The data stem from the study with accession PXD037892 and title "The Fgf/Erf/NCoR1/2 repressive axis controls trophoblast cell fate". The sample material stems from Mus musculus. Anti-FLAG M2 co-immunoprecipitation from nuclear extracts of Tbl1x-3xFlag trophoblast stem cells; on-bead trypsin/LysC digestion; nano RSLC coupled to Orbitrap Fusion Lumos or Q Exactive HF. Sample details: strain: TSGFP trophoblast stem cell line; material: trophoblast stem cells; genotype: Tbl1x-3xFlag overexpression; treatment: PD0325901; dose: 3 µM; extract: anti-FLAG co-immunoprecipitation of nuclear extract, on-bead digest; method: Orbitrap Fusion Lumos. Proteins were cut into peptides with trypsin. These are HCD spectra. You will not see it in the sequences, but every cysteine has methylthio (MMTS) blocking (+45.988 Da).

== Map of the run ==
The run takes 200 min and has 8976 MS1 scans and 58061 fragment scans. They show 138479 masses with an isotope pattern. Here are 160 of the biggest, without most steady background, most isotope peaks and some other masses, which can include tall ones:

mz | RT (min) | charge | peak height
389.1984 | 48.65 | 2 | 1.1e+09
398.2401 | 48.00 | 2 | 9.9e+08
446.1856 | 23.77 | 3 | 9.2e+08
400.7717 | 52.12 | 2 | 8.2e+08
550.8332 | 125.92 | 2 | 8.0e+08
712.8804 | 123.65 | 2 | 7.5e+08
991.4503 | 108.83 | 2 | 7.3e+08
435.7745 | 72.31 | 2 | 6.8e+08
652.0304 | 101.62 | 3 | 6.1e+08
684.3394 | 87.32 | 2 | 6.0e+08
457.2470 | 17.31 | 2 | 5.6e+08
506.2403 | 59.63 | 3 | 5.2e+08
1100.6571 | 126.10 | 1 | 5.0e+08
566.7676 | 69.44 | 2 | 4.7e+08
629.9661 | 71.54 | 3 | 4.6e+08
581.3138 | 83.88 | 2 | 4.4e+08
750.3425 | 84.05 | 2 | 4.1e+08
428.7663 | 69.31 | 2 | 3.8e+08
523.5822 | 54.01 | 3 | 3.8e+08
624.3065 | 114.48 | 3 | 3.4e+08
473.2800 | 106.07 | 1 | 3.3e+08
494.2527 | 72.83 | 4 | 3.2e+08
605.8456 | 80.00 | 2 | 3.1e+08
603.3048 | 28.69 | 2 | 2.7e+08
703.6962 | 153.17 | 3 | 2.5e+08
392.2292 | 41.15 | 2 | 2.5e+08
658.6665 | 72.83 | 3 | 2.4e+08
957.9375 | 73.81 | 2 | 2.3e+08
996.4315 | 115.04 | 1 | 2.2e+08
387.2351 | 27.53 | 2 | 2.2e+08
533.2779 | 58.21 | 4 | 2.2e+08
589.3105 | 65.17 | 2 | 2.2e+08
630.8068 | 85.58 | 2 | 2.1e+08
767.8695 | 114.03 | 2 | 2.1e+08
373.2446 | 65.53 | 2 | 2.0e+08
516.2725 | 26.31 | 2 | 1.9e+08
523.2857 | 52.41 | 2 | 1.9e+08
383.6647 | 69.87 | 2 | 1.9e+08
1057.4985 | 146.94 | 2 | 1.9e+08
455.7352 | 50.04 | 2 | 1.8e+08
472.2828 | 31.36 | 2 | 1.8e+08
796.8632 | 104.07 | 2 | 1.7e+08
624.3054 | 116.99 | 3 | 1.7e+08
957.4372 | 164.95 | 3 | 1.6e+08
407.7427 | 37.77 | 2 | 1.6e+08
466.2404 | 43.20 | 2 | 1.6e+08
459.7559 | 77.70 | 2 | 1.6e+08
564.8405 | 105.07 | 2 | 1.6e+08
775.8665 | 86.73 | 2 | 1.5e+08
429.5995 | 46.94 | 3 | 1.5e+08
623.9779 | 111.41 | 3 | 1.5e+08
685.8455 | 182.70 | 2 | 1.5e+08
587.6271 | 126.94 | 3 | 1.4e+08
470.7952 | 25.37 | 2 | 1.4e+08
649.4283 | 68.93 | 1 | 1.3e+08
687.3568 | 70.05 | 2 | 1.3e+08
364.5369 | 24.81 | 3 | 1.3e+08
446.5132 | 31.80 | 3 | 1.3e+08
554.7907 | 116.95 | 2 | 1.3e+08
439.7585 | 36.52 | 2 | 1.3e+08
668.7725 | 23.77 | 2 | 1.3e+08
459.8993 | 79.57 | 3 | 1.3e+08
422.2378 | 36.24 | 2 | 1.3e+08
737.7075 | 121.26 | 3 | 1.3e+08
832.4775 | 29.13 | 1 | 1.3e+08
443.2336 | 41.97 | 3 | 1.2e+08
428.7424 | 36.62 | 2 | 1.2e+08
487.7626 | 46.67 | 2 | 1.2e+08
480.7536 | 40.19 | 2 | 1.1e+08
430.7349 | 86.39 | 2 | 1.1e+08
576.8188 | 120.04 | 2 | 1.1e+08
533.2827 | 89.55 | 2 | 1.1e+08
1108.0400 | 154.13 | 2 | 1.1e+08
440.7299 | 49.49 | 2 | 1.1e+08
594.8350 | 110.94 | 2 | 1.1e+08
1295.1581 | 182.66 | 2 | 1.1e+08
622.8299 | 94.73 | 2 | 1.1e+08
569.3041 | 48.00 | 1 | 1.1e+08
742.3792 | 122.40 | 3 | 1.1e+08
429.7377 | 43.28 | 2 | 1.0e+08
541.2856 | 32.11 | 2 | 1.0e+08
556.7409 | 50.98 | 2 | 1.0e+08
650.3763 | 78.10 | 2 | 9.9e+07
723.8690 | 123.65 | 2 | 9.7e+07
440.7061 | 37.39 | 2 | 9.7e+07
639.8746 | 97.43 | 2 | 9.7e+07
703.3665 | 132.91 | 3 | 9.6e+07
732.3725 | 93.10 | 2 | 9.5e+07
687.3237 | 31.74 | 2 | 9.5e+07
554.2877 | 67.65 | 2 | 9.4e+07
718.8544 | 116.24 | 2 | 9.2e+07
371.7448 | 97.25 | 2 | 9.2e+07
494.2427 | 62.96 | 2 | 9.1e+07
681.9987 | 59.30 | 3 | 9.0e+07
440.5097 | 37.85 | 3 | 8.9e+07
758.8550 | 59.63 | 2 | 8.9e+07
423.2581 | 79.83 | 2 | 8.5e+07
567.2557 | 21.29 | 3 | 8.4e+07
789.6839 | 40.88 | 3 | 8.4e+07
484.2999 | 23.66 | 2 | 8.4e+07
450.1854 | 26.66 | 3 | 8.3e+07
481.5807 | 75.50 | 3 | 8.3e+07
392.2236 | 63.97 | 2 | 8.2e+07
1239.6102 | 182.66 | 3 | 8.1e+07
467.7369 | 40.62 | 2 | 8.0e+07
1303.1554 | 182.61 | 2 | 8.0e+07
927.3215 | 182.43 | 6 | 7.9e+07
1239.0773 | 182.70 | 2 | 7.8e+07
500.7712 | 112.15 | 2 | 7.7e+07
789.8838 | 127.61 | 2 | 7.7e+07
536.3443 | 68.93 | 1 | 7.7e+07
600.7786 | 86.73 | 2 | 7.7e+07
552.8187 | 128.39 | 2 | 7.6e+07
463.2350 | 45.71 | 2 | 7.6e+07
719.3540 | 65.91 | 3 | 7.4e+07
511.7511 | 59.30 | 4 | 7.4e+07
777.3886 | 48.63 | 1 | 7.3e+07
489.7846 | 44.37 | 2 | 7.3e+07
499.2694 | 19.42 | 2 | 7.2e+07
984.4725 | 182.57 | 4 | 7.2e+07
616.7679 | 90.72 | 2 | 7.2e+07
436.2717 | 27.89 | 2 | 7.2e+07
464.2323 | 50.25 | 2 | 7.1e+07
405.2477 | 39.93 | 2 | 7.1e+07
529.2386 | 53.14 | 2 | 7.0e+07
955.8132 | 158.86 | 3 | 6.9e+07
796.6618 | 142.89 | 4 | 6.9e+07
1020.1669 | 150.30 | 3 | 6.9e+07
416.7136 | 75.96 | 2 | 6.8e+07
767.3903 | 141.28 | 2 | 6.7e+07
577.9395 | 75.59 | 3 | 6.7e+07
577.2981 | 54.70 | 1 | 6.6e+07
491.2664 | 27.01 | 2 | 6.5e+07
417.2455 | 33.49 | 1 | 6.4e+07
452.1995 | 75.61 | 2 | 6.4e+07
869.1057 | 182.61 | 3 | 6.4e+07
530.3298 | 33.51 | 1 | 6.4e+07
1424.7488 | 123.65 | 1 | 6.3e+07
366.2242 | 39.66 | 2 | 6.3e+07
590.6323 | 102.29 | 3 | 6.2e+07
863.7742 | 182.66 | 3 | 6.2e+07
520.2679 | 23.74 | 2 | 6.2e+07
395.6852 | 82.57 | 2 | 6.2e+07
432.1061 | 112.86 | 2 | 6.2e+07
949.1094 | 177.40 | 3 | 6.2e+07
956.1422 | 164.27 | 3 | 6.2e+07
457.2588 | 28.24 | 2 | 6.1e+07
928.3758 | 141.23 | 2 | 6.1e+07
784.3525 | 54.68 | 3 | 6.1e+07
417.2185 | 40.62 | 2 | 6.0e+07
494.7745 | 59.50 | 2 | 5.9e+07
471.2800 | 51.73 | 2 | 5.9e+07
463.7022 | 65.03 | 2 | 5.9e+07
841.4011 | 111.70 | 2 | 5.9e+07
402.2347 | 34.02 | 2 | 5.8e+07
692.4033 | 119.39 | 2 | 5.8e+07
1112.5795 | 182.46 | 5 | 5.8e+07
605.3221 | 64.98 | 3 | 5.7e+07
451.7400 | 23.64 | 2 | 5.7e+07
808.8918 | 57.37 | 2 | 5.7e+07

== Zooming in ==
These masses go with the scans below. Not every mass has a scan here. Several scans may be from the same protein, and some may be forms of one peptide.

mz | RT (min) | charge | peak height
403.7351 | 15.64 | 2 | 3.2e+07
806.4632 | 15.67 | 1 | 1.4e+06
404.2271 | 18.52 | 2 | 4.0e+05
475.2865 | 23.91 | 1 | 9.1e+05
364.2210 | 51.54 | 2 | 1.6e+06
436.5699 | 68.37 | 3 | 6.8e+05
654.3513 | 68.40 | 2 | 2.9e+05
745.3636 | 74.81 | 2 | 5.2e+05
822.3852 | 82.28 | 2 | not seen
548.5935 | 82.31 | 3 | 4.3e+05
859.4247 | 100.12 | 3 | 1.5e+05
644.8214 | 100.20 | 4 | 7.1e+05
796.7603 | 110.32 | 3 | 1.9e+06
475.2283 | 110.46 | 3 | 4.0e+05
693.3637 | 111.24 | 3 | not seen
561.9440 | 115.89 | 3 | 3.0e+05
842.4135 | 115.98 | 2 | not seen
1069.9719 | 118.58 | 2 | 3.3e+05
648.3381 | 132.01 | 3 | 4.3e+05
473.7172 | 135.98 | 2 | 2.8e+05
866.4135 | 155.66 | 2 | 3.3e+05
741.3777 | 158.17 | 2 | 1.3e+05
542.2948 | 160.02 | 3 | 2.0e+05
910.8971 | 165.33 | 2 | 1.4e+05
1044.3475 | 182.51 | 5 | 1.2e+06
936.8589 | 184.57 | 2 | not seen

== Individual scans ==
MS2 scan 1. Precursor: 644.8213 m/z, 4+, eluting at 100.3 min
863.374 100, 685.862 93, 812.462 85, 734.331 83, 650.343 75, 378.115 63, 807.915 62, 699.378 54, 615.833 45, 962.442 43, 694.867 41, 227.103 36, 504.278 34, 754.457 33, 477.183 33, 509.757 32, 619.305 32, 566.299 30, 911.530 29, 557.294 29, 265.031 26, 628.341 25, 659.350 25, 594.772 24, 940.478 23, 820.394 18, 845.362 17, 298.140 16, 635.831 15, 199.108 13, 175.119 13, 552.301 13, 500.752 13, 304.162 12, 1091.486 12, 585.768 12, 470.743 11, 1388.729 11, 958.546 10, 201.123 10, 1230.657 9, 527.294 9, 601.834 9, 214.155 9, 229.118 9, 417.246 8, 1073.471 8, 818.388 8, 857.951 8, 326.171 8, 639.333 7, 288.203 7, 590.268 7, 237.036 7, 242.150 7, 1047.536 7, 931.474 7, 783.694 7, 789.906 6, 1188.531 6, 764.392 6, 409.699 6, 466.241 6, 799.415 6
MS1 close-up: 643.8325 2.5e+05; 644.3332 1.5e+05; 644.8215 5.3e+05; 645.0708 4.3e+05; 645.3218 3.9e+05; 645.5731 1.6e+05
Peak labels: {"175.12": "y1+", "199.11": "int PT", "201.12": "int LS", "227.10": "int PE", "229.12": "int EV", "298.14": "int APE", "304.16": "y2+", "326.17": "int PEV", "409.70": "b7++", "417.25": "y3+", "466.24": "b8++", "500.75": "b9-H2O++", "504.28": "y4+", "509.76": "b9++", "557.29": "b10-H2O++", "566.30": "b10++", "585.77": "y10-H2O++", "594.77": "y10++", "615.83": "b11++", "619.31": "y5+", "650.34": "b12-H2O++", "659.35": "b12++", "685.86": "b13-H2O++", "694.87": "b13++", "734.33": "y6+", "807.92": "b15++", "818.39": "b7+", "845.36": "y7-H2O+", "863.37": "y7+", "931.47": "b8+", "962.44": "y8+", "1073.47": "y9-H2O+", "1091.49": "y9+", "1188.53": "y10+", "1230.66": "b11+", "1388.73": "b13+"}
Likeliest peptide: NPDRPTHLSLVSAPEVEDDSLER (99%)

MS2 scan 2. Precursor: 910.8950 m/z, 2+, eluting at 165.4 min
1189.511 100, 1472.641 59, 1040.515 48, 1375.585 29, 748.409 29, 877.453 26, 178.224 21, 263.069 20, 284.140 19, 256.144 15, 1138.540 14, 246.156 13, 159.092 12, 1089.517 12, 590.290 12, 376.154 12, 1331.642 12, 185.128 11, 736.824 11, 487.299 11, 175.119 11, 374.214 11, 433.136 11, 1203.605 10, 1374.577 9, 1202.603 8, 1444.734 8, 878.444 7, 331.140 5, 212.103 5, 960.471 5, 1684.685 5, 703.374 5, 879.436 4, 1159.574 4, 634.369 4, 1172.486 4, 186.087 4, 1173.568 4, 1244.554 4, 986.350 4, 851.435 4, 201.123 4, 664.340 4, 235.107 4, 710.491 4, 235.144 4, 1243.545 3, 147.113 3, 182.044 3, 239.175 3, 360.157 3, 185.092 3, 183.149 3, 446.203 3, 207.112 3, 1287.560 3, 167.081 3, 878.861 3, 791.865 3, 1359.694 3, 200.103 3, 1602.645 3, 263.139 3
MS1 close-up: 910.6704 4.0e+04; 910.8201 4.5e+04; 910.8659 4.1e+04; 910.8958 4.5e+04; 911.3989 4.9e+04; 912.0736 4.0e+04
Peak labels: {"159.09": "imm. W", "175.12": "y1+", "200.10": "int QA", "207.11": "a2+", "212.10": "int NP", "235.11": "b2+", "246.16": "y2+", "256.14": "int PW-CO", "284.14": "int PW", "331.14": "b3-H2O+", "374.21": "y3+", "433.14": "int PWC", "446.20": "b4+", "487.30": "y4+", "634.37": "y5+", "736.82": "y11++", "748.41": "y6+", "877.45": "y7+", "1040.52": "y8+", "1172.49": "y9-NH3+", "1189.51": "y9+", "1375.59": "y10+", "1472.64": "y11+"}
Likeliest peptide: FSNPWCYENFIQAR (99%)

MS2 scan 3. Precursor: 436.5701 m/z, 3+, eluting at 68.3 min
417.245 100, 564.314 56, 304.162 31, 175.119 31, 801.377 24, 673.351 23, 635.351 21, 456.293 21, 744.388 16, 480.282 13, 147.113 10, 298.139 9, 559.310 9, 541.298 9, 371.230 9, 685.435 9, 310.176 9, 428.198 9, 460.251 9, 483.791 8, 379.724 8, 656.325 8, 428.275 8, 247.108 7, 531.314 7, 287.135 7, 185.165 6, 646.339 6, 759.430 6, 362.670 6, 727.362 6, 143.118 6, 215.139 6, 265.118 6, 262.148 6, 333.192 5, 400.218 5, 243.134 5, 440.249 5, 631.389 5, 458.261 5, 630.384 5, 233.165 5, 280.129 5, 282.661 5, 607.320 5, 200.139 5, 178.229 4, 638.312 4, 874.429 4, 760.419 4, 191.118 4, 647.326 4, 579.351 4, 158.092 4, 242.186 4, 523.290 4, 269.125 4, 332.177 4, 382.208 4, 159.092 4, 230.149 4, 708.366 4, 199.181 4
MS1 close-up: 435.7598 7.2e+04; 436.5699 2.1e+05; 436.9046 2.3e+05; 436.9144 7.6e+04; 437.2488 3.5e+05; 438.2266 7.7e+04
Peak labels: {"158.09": "y1-NH3+", "175.12": "y1+", "215.14": "int LE-CO", "242.19": "b2+", "243.13": "int LE", "282.66": "y4++", "287.14": "y2-NH3+", "304.16": "y2+", "371.23": "b3+", "400.22": "y3-NH3+", "417.25": "y3+", "440.25": "b4-H2O+", "458.26": "b4+", "531.31": "a5+", "541.30": "b5-H2O+", "559.31": "b5+", "564.31": "y4+", "635.35": "y5+", "656.33": "b6-NH3+", "673.35": "b6+", "727.36": "b7-NH3+", "744.39": "b7+", "874.43": "b8-NH3+"}
Likeliest peptide: KLESTNAFLER (99%)

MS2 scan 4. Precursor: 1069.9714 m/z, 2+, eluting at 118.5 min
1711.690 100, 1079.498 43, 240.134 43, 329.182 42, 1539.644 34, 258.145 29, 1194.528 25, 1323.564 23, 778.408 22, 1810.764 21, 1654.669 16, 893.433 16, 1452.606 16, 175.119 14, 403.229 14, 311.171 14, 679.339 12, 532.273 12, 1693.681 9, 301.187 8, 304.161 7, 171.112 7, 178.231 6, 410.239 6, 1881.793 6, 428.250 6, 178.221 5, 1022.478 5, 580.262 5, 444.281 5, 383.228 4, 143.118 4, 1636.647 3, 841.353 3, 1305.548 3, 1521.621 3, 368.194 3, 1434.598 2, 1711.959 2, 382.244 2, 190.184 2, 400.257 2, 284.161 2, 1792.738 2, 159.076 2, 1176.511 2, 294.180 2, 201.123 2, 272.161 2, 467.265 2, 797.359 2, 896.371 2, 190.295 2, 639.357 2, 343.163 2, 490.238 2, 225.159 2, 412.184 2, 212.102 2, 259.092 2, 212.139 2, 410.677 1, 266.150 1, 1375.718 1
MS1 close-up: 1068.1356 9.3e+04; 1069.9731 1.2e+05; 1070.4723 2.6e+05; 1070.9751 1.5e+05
Peak labels: {"143.12": "int VA-CO", "159.08": "b2+", "171.11": "int VA", "175.12": "y1+", "201.12": "int TV", "240.13": "b3-H2O+", "258.15": "b3+", "259.09": "int EE", "272.16": "int TVA", "301.19": "a4+", "304.16": "y2+", "311.17": "b4-H2O+", "329.18": "b4+", "343.16": "int AVGD", "400.26": "a5+", "403.23": "y3+", "410.24": "b5-H2O+", "428.25": "b5+", "467.27": "b6-H2O+", "532.27": "y4+", "679.34": "y5+", "778.41": "y6+", "893.43": "y7+", "1022.48": "y8+", "1079.50": "y9+", "1176.51": "y10-H2O+", "1194.53": "y10+", "1305.55": "y11-H2O+", "1323.56": "y11+", "1434.60": "y12-H2O+", "1452.61": "y12+", "1521.62": "y13-H2O+", "1539.64": "y13+", "1636.65": "y14-H2O+", "1654.67": "y14+", "1693.68": "y15-H2O+", "1711.69": "y15+", "1792.74": "y16-H2O+", "1810.76": "y16+", "1881.79": "y17+"}
Likeliest peptide: GTVAVGDSEEDGEDVFEVER (99%)

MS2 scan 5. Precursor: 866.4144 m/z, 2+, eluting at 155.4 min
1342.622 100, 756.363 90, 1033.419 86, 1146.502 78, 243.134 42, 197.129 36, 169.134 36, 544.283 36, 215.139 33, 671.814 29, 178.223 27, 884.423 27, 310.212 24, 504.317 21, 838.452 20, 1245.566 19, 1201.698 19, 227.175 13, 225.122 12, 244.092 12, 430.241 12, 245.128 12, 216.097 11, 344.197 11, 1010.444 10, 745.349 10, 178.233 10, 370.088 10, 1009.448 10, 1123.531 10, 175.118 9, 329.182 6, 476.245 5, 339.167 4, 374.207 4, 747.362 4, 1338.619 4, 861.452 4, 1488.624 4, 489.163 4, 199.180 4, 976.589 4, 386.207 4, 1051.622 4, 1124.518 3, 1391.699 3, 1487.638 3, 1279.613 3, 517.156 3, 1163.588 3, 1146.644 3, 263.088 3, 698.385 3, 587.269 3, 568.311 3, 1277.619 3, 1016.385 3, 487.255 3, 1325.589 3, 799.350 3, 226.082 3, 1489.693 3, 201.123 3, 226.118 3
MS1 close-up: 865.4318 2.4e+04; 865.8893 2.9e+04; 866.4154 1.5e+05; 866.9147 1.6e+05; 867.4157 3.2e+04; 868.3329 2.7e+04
Peak labels: {"169.13": "int PV-CO", "175.12": "y1+", "197.13": "int PV", "215.14": "a2+", "225.12": "b2-H2O+", "226.12": "int QP", "243.13": "b2+", "245.13": "int FP", "263.09": "int LC", "310.21": "int PVL", "344.20": "int FPV", "430.24": "y4+", "487.26": "b4+", "544.28": "y5+", "568.31": "b5-H2O+", "587.27": "int PVLCQ", "671.81": "y12++", "745.35": "y13++", "756.36": "y7+", "884.42": "y8+", "1016.39": "y9-NH3+", "1033.42": "y9+", "1146.50": "y10+", "1245.57": "y11+", "1325.59": "y12-NH3+", "1342.62": "y12+", "1489.69": "y13+"}
Likeliest peptide: ELFPVLCQPDNPSAR (99%)

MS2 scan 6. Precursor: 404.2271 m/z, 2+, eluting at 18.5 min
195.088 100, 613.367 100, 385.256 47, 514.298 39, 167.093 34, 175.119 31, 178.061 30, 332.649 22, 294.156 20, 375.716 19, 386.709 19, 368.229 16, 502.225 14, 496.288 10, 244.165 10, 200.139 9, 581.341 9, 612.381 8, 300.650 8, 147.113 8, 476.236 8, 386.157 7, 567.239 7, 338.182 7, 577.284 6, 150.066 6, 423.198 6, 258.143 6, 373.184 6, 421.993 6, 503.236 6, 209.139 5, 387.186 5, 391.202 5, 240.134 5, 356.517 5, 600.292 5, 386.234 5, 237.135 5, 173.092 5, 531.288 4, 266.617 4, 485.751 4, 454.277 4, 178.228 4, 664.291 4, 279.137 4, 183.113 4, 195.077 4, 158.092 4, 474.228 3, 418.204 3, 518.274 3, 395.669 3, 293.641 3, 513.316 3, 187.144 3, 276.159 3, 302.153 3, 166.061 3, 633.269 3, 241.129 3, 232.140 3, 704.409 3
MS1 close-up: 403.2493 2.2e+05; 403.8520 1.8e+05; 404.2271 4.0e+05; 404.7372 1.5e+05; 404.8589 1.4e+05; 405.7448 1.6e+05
Peak labels: {"158.09": "y1-NH3+", "167.09": "a2+", "175.12": "y1+", "195.09": "b2+", "209.14": "int HV-CO", "237.14": "int HV", "294.16": "b3+", "368.23": "y3-NH3+", "375.72": "y6++", "385.26": "y3+", "423.20": "b4+", "496.29": "y4-H2O+", "514.30": "y4+", "613.37": "y5+"}
Likeliest peptide: GHVQ[+0.9840]PIR (99%)

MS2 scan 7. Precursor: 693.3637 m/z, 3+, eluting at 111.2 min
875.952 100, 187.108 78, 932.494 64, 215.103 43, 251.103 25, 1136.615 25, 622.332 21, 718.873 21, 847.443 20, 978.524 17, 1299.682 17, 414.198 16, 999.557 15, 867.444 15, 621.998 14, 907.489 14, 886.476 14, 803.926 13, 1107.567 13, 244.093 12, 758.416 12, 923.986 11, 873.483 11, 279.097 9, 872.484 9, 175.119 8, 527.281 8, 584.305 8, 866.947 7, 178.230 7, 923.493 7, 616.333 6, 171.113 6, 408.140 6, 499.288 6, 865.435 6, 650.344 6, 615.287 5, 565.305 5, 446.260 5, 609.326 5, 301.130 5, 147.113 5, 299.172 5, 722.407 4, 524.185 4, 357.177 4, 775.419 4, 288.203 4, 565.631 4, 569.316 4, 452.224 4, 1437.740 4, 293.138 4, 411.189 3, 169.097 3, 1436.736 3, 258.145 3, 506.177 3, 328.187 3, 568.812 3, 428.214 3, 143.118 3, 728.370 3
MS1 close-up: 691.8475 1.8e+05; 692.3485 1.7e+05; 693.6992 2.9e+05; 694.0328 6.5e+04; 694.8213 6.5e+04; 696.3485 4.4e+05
Peak labels: {"143.12": "int LG-CO", "171.11": "int LG", "175.12": "y1+", "187.11": "a2+", "215.10": "b2+", "244.09": "int NE", "258.15": "int LGS", "288.20": "y2+", "301.13": "int HY", "328.19": "b3+", "357.18": "int NEL", "568.81": "y9++", "569.32": "y9++ iso1", "584.31": "y15+++", "622.00": "y16+++", "622.33": "y16+++ iso1", "650.34": "y10++", "718.87": "y11++", "758.42": "y6+", "775.42": "y12++", "803.93": "y13++", "847.44": "y14++", "866.95": "y15-H2O++", "867.44": "y15-NH3++", "875.95": "y15++", "886.48": "y7+", "923.49": "y16-H2O++", "923.99": "y16-NH3++", "932.49": "y16++", "999.56": "y8+", "1136.62": "y9+", "1299.68": "y10+", "1436.74": "y11+", "1437.74": "y11+ iso1"}
Likeliest peptide: DVLGSGIHYHLQNNELLR (99%)

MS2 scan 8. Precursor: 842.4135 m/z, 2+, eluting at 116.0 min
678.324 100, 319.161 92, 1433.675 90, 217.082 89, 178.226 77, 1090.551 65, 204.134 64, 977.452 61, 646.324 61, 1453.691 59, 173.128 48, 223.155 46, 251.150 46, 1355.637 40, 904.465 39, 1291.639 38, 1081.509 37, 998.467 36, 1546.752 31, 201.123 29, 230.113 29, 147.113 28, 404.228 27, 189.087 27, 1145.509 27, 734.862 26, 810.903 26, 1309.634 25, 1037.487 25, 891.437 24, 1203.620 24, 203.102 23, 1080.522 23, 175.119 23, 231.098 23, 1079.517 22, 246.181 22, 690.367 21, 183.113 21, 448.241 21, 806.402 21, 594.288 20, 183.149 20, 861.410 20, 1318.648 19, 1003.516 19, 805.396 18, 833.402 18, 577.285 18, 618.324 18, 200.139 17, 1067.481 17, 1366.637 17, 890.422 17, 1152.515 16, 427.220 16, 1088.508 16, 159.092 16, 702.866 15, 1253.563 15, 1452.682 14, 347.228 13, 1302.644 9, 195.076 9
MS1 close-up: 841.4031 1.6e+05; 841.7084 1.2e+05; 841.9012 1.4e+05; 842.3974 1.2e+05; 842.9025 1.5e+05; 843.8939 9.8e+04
Peak labels: {"175.12": "y1+", "223.16": "a2+", "230.11": "int AGT", "251.15": "b2+", "404.23": "y4+", "594.29": "b5+", "833.40": "precursor-H2O++", "890.42": "y8+", "977.45": "y9+", "1203.62": "y11+", "1318.65": "y12+", "1433.68": "y13+", "1546.75": "y14+"}
Likeliest peptide: HLDDLISIEEDAGTR (99%)

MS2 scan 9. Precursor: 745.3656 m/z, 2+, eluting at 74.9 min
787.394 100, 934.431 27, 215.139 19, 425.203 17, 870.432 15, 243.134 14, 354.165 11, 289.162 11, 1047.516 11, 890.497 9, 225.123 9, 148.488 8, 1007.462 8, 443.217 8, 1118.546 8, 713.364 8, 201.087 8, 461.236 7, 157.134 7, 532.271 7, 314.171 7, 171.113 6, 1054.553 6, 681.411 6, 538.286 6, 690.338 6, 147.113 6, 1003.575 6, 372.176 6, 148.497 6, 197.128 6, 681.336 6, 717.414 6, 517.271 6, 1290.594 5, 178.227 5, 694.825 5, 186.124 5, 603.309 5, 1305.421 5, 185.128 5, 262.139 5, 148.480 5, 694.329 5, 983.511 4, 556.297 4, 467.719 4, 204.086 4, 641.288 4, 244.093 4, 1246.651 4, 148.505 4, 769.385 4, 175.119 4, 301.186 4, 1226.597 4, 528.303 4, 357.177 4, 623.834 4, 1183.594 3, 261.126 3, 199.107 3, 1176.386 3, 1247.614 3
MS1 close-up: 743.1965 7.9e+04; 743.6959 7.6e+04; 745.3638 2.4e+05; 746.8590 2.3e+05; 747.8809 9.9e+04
Peak labels: {"147.11": "y1+", "157.13": "int AL-CO", "185.13": "int AL", "201.09": "int EA", "215.14": "a2+", "225.12": "b2-H2O+", "243.13": "b2+", "261.13": "int LM[+15.9949]", "314.17": "int LEA", "354.17": "b3-H2O+", "372.18": "b3+", "425.20": "b4-H2O+", "443.22": "b4+", "461.24": "y4+", "467.72": "y9++", "528.30": "a5+", "532.27": "y5+", "538.29": "b5-H2O+", "556.30": "b5+", "603.31": "y6+", "690.34": "y7+", "713.36": "precursor-CH4SO++", "769.39": "y8-H2O+", "787.39": "y8+", "870.43": "y9-CH4SO+", "934.43": "y9+", "983.51": "y10-CH4SO+", "1047.52": "y10+", "1054.55": "y11-CH4SO+", "1118.55": "y11+", "1183.59": "y12-CH4SO+"}
Likeliest peptide: ELEALM[+15.9949]PSAAGQEK (99%)

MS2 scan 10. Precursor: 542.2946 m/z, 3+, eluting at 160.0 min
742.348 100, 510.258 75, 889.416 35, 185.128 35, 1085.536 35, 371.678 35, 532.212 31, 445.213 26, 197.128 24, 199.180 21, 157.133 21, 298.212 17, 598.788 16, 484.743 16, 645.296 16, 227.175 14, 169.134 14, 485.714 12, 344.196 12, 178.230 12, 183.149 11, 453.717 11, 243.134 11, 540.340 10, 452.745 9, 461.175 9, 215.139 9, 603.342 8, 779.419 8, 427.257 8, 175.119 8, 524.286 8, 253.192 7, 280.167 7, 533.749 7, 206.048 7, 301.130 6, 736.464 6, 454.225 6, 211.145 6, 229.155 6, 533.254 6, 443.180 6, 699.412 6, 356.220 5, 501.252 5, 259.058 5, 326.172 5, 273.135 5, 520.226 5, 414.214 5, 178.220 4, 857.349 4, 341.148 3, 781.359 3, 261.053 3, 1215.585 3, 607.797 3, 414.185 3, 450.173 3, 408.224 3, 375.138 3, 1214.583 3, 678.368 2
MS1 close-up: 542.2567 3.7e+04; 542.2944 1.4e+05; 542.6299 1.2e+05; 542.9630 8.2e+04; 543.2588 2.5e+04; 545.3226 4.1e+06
Peak labels: {"157.13": "a2+", "169.13": "int PV-CO", "175.12": "y1+", "183.15": "int PI-CO", "185.13": "b2+", "197.13": "int PV", "199.18": "int LL-CO", "211.15": "int PI", "215.14": "int LE-CO", "227.18": "int LL", "243.13": "int LE", "298.21": "b3+", "326.17": "int EPV", "344.20": "int PVF", "356.22": "int LLE", "371.68": "y6++", "427.26": "int ALLE", "445.21": "y7++", "461.18": "y3+", "532.21": "y4+", "540.34": "b5+", "598.79": "y10-H2O++", "607.80": "y10++", "645.30": "y5+", "736.46": "b7+", "742.35": "y6+", "889.42": "y7+", "1085.54": "y9+", "1214.58": "y10+", "1215.59": "y10+ iso1"}
Likeliest peptide: LALLEPVFPIACHR (99%)

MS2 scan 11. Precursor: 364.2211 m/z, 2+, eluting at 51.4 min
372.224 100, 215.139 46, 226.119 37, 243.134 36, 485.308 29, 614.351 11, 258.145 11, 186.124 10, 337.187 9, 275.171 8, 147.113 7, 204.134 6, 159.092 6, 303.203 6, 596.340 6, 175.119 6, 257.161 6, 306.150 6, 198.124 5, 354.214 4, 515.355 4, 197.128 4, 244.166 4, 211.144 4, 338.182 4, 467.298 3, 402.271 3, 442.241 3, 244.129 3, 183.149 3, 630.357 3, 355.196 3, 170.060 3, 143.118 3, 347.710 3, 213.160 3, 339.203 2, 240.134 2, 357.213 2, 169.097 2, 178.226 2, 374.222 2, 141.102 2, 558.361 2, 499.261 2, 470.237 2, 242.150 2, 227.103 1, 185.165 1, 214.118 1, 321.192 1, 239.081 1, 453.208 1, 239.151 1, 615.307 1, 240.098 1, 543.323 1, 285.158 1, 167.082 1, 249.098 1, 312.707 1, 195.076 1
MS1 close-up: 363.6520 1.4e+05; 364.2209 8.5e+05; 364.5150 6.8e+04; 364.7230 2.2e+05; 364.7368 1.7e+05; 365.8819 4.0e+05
Peak labels: {"147.11": "y1+", "215.14": "a2+", "226.12": "int PAG", "242.15": "int AGL", "243.13": "b2+", "339.20": "int PAGL", "485.31": "y5+", "596.34": "y6-H2O+", "614.35": "y6+"}
Likeliest peptide: LEPAGLK (65%)

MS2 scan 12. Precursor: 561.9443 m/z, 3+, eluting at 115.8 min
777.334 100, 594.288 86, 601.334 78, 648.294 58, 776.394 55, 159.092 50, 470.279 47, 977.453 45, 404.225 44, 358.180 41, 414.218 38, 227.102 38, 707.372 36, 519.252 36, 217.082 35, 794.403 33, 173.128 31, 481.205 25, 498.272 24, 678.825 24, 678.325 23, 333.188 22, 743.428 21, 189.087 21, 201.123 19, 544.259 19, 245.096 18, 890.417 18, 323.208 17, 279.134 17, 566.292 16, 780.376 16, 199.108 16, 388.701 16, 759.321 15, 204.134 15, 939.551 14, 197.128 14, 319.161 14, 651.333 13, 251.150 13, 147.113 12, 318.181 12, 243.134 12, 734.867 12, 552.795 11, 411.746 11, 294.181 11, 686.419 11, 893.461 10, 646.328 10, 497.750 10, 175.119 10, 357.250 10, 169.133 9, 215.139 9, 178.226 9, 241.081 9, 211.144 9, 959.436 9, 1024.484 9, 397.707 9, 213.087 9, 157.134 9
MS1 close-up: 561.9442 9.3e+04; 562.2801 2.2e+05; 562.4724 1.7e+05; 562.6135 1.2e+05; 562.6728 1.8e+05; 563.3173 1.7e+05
Same neutral mass as scan 8, in a different charge state and at about the same time. Recurring here: that scan's b2+, b5+, y1+, y4+, y8+ and y9+.
Peak labels: {"173.13": "int IS-CO", "175.12": "y1+", "201.12": "int IS", "215.14": "int IE-CO", "243.13": "int IE", "251.15": "b2+", "333.19": "y3+", "388.70": "b7-H2O++", "397.71": "b7++", "404.23": "y4+", "481.21": "b4+", "519.25": "y5+", "566.29": "a5+", "594.29": "b5+", "648.29": "y6+", "707.37": "b6+", "759.32": "y7-H2O+", "776.39": "b7-H2O+", "777.33": "y7+", "794.40": "b7+", "890.42": "y8+", "959.44": "y9-H2O+", "977.45": "y9+"}
Likeliest peptide: HLDDLISIEEDAGTR (99%)

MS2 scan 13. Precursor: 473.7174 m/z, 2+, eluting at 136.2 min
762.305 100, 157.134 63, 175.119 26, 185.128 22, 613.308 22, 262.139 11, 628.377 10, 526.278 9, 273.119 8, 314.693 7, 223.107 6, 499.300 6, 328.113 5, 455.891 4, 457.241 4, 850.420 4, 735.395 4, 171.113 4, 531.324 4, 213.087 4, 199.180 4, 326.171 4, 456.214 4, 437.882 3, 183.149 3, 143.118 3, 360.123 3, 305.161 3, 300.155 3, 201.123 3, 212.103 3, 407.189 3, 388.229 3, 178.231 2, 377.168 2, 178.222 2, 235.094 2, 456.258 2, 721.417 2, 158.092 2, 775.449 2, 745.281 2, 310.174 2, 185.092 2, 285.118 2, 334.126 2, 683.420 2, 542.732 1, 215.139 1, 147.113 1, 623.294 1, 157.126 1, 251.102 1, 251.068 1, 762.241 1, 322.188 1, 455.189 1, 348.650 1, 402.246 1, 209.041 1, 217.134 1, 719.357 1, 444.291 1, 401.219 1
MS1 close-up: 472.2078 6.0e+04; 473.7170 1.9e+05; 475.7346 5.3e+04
Peak labels: {"157.13": "a2+", "158.09": "y1-NH3+", "175.12": "y1+", "185.13": "b2+", "305.16": "y2-NH3+", "322.19": "y2+", "334.13": "b3+", "526.28": "y4+", "613.31": "y5+", "745.28": "y6-NH3+", "762.31": "y6+"}
Likeliest peptide: AICSGFFR (99%)

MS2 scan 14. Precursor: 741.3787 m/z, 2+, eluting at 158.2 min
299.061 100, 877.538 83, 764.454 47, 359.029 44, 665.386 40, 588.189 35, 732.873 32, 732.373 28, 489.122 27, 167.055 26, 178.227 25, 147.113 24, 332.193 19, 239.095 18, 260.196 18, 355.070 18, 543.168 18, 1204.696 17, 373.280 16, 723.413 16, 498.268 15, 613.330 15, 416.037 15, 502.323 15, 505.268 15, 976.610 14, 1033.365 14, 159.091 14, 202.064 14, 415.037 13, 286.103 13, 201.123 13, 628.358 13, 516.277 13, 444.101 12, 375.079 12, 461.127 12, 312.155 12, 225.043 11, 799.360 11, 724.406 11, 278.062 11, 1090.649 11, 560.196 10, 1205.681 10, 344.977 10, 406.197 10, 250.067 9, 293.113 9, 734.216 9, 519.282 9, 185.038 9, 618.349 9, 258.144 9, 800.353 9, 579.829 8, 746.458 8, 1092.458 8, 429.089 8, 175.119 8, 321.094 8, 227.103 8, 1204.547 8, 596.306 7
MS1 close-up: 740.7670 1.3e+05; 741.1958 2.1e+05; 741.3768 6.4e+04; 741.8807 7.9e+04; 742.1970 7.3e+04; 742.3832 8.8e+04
Peak labels: {"147.11": "y1+", "250.07": "a2+", "260.20": "y2+", "278.06": "b2+", "293.11": "int YE", "373.28": "y3+", "375.08": "b3-NH3+", "406.20": "int YEL", "489.12": "b4-NH3+", "502.32": "y4+", "505.27": "int LVYE", "519.28": "int YELL", "588.19": "b5-NH3+", "665.39": "y5+", "732.37": "precursor-H2O++", "732.87": "precursor-H2O++ iso1", "764.45": "y6+", "799.36": "b7-H2O+", "877.54": "y7+", "976.61": "y8+", "1090.65": "y9+", "1204.55": "b10-H2O+", "1204.70": "y10+"}
Likeliest peptide: QCNNVLVYELLK (99%)

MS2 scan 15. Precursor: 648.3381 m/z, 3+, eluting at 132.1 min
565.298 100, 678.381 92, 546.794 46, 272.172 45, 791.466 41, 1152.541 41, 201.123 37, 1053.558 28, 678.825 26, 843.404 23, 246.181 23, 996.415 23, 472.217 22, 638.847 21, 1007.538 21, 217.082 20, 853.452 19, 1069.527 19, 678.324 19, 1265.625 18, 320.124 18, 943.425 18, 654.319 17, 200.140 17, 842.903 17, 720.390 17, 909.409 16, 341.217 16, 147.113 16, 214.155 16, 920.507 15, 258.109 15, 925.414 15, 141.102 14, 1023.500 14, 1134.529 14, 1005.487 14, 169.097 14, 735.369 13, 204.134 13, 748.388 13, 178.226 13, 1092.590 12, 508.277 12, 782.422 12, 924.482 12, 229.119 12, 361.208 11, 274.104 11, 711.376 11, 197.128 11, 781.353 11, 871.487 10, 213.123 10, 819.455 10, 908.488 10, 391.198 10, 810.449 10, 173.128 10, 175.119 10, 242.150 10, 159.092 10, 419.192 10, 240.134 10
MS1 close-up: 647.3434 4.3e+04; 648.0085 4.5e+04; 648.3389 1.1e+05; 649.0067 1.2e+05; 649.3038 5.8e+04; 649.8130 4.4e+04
Peak labels: {"147.11": "y1+", "246.18": "y2+", "320.12": "int GFD", "361.21": "y3+", "419.19": "int GFDV", "508.28": "y4+", "565.30": "y5+", "654.32": "y12-NH3++", "678.38": "y6+", "720.39": "a6+", "748.39": "b6+", "791.47": "y7+", "920.51": "y8+", "1005.49": "b9-H2O+", "1007.54": "y9+", "1023.50": "b9+", "1134.53": "b10-H2O+", "1152.54": "b10+", "1265.63": "b11+"}
Likeliest peptide: FKTELESTSEIIGFDVK (99%)

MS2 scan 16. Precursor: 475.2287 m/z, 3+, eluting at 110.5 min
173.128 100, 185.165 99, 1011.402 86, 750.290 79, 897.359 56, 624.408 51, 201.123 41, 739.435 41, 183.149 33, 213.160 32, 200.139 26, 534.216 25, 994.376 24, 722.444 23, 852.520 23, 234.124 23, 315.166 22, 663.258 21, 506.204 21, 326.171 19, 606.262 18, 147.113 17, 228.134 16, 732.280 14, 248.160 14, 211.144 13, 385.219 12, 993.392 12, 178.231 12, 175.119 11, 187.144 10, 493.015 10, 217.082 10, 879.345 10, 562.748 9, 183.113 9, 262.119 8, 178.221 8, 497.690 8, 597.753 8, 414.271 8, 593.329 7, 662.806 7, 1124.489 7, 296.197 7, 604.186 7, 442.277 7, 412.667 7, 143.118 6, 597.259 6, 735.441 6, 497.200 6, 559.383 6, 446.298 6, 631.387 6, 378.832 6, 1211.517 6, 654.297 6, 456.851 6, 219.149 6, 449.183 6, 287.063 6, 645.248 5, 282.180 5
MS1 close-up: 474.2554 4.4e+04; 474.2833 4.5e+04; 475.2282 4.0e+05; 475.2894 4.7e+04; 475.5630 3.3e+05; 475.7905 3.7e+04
Peak labels: {"147.11": "y1+", "173.13": "int LS-CO", "183.11": "int LS-H2O", "185.17": "a2+", "200.14": "int LN-CO", "201.12": "int LS", "213.16": "b2+", "217.08": "int SE", "228.13": "int LN", "234.12": "int NF-CO", "248.16": "y2+", "262.12": "int NF", "282.18": "b3-H2O+", "287.06": "int CH", "315.17": "int SLN", "385.22": "y3+", "449.18": "y7++", "497.20": "y8-H2O++", "497.69": "y8-NH3++", "506.20": "y8++", "534.22": "y4+", "562.75": "y9++", "597.26": "y10-H2O++", "597.75": "y10-NH3++", "606.26": "y10++", "645.25": "y5-H2O+", "654.30": "y11-NH3++", "662.81": "y11++", "663.26": "y5+", "732.28": "y6-H2O+", "750.29": "y6+", "879.35": "y7-H2O+", "897.36": "y7+", "993.39": "y8-H2O+", "994.38": "y8-NH3+", "1011.40": "y8+", "1124.49": "y9+", "1211.52": "y10+"}
Likeliest peptide: VLSLNFSECHTK (99%)

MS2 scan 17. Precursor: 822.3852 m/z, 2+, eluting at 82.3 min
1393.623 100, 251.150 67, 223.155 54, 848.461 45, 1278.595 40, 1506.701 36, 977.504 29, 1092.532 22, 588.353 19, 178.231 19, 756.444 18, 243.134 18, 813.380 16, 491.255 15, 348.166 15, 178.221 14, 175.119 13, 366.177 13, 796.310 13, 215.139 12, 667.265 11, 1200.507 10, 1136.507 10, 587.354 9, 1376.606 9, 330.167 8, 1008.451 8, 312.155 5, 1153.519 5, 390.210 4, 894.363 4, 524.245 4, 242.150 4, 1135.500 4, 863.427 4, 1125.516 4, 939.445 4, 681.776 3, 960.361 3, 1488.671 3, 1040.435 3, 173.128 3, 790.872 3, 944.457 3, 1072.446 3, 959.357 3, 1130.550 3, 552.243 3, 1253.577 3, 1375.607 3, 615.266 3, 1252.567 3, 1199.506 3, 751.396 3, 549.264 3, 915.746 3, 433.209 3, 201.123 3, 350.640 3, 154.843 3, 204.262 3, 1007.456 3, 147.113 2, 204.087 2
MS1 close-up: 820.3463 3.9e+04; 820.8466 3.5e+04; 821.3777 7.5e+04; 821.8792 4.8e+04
Peak labels: {"175.12": "y1+", "215.14": "int IT", "223.16": "a2+", "251.15": "b2+", "348.17": "b3-H2O+", "366.18": "b3+", "390.21": "y3+", "491.26": "y4+", "524.25": "a5+", "552.24": "b5+", "667.27": "b6+", "796.31": "b7+", "813.38": "precursor-H2O++", "848.46": "y7+", "977.50": "y8+", "1040.44": "b9+", "1092.53": "y9+", "1125.52": "a10+", "1135.50": "b10-H2O+", "1153.52": "b10+", "1278.60": "y11+", "1375.61": "y12-H2O+", "1376.61": "y12-NH3+", "1393.62": "y12+", "1506.70": "y13+"}
Likeliest peptide: HLDGEDEPFITTNR (99%)

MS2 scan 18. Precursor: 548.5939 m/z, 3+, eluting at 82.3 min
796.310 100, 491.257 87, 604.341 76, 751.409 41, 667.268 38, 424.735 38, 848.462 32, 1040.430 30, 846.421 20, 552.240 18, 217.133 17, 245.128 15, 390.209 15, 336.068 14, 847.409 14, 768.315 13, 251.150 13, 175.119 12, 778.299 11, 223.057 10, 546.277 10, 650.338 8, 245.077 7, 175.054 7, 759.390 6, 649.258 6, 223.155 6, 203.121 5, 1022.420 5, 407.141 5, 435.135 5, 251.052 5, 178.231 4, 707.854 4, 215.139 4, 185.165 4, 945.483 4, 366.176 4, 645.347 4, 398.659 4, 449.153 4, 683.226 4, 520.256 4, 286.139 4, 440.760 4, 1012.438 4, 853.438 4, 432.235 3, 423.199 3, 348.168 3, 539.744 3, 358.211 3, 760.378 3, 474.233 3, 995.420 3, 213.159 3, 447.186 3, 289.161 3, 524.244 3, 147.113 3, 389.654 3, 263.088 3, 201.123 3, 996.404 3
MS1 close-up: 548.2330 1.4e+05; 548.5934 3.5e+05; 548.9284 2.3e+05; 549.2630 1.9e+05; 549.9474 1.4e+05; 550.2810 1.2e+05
The same neutral mass as scan 17, at another charge and at about the same time. Shared peaks include scan 17's b5+, b6+, b7+, b9+, y1+, y3+, y4+ and y7+.
Peak labels: {"175.12": "y1+", "215.14": "int IT", "217.13": "int PF-CO", "223.16": "a2+", "245.08": "int ED", "245.13": "int PF", "251.15": "b2+", "286.14": "int LDG", "289.16": "y2+", "348.17": "b3-H2O+", "358.21": "int PFI", "366.18": "b3+", "389.65": "b7-H2O++", "390.21": "y3+", "398.66": "b7++", "423.20": "b4+", "424.74": "y7++", "447.19": "b8++", "474.23": "y4-NH3+", "491.26": "y4+", "524.24": "a5+", "552.24": "b5+", "604.34": "y5+", "649.26": "b6-H2O+", "667.27": "b6+", "751.41": "y6+", "768.32": "a7+", "778.30": "b7-H2O+", "796.31": "b7+", "848.46": "y7+", "1012.44": "a9+", "1022.42": "b9-H2O+", "1040.43": "b9+"}
Likeliest peptide: HLDGEDEPFITTNR (99%)

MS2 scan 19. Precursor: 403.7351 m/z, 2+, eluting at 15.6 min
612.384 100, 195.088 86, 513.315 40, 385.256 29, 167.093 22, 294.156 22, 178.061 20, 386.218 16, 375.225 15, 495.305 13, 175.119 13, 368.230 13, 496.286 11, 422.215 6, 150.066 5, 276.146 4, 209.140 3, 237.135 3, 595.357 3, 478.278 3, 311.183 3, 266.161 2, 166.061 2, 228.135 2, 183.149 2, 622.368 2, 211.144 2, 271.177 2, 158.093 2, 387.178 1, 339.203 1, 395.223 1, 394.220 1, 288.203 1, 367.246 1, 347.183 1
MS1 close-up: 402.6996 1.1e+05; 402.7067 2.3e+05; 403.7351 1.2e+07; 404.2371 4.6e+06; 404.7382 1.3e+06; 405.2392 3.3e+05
Relative to scan 6, the neutral mass is about 0.98 Da lighter. Recurring here: that scan's b2+, b3+, y1+ and y3+. Shifted by that mass, divided by the ion's charge: scan 6's b4+ to 422.22, y4+ to 513.32, y5+ to 612.38, y6++ to 375.23.
Peak labels: {"158.09": "y1-NH3+", "167.09": "a2+", "175.12": "y1+", "183.15": "int PI-CO", "195.09": "b2+", "209.14": "int HV-CO", "211.14": "int PI", "228.14": "int VQ", "237.14": "int HV", "266.16": "a3+", "271.18": "y2-NH3+", "276.15": "b3-H2O+", "288.20": "y2+", "294.16": "b3+", "339.20": "int QPI", "367.25": "y3-H2O+", "368.23": "y3-NH3+", "375.23": "y6++", "385.26": "y3+", "394.22": "a4+", "395.22": "precursor-NH3++", "422.22": "b4+", "495.31": "y4-H2O+", "496.29": "y4-NH3+", "513.32": "y4+", "595.36": "y5-NH3+", "612.38": "y5+"}
Likeliest peptide: GHVQPIR (99%)

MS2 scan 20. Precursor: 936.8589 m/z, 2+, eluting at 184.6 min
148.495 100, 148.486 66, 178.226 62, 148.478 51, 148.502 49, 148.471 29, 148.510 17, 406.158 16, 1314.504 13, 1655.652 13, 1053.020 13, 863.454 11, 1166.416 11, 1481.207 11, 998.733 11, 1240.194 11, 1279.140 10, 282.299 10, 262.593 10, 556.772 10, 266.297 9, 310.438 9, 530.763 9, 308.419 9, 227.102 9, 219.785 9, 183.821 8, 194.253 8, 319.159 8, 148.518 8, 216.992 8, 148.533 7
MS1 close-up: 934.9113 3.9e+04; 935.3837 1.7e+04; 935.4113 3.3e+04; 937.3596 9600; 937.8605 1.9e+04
Peak labels: -
Likeliest peptide: no peptide assigned

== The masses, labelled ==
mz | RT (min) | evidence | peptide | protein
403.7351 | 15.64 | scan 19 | GHVQPIR | Rps26
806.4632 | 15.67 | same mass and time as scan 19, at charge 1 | GHVQPIR | Rps26
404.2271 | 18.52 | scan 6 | GHVQ[+0.9840]PIR | Rps26
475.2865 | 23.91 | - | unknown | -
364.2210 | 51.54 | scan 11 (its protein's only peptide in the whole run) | LEPAGLK (uncertain) | Macf1, if the peptide is right (rests on one peptide)
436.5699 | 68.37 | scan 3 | KLESTNAFLER | Mphosph8
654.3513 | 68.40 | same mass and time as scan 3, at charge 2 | KLESTNAFLER | Mphosph8
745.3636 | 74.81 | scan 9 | ELEALM[+15.9949]PSAAGQEK | Dhx8
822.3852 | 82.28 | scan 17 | HLDGEDEPFITTNR | Mphosph8
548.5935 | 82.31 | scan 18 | HLDGEDEPFITTNR | Mphosph8
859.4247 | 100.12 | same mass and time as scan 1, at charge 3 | NPDRPTHLSLVSAPEVEDDSLER | Dhx8
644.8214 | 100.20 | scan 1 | NPDRPTHLSLVSAPEVEDDSLER | Dhx8
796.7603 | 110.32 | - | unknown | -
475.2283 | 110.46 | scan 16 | VLSLNFSECHTK | G3bp2
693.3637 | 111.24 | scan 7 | DVLGSGIHYHLQNNELLR | Ifrd2
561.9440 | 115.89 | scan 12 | HLDDLISIEEDAGTR | Mphosph8
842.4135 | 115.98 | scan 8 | HLDDLISIEEDAGTR | Mphosph8
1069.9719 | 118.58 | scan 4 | GTVAVGDSEEDGEDVFEVER | Mphosph8
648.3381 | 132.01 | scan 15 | FKTELESTSEIIGFDVK | Mphosph8
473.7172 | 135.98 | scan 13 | AICSGFFR | Dhx8
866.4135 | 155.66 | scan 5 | ELFPVLCQPDNPSAR | Dhx8
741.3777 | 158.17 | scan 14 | QCNNVLVYELLK | Mphosph8
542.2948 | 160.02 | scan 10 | LALLEPVFPIACHR | Mphosph8
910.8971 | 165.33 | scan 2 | FSNPWCYENFIQAR | Dhx8
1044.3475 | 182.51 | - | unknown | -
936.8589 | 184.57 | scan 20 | unknown | -

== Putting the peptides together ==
- Scans 1, 2, 5, 9 and 13: 5 peptides of ATP-dependent RNA helicase DHX8 (Dhx8, A2A4P0). These scans cover residues 117-131, 148-161, 390-412, 1081-1094 and 1130-1137 of its 1244 residues.
- Scans 3, 4, 8, 10, 12, 14, 15, 17 and 18: 7 peptides of M-phase phosphoprotein 8 (Mphosph8, Q3TYA6). These scans cover residues 44-63, 182-198, 312-326, 345-355, 549-562, 707-718 and 740-753 of its 858 residues.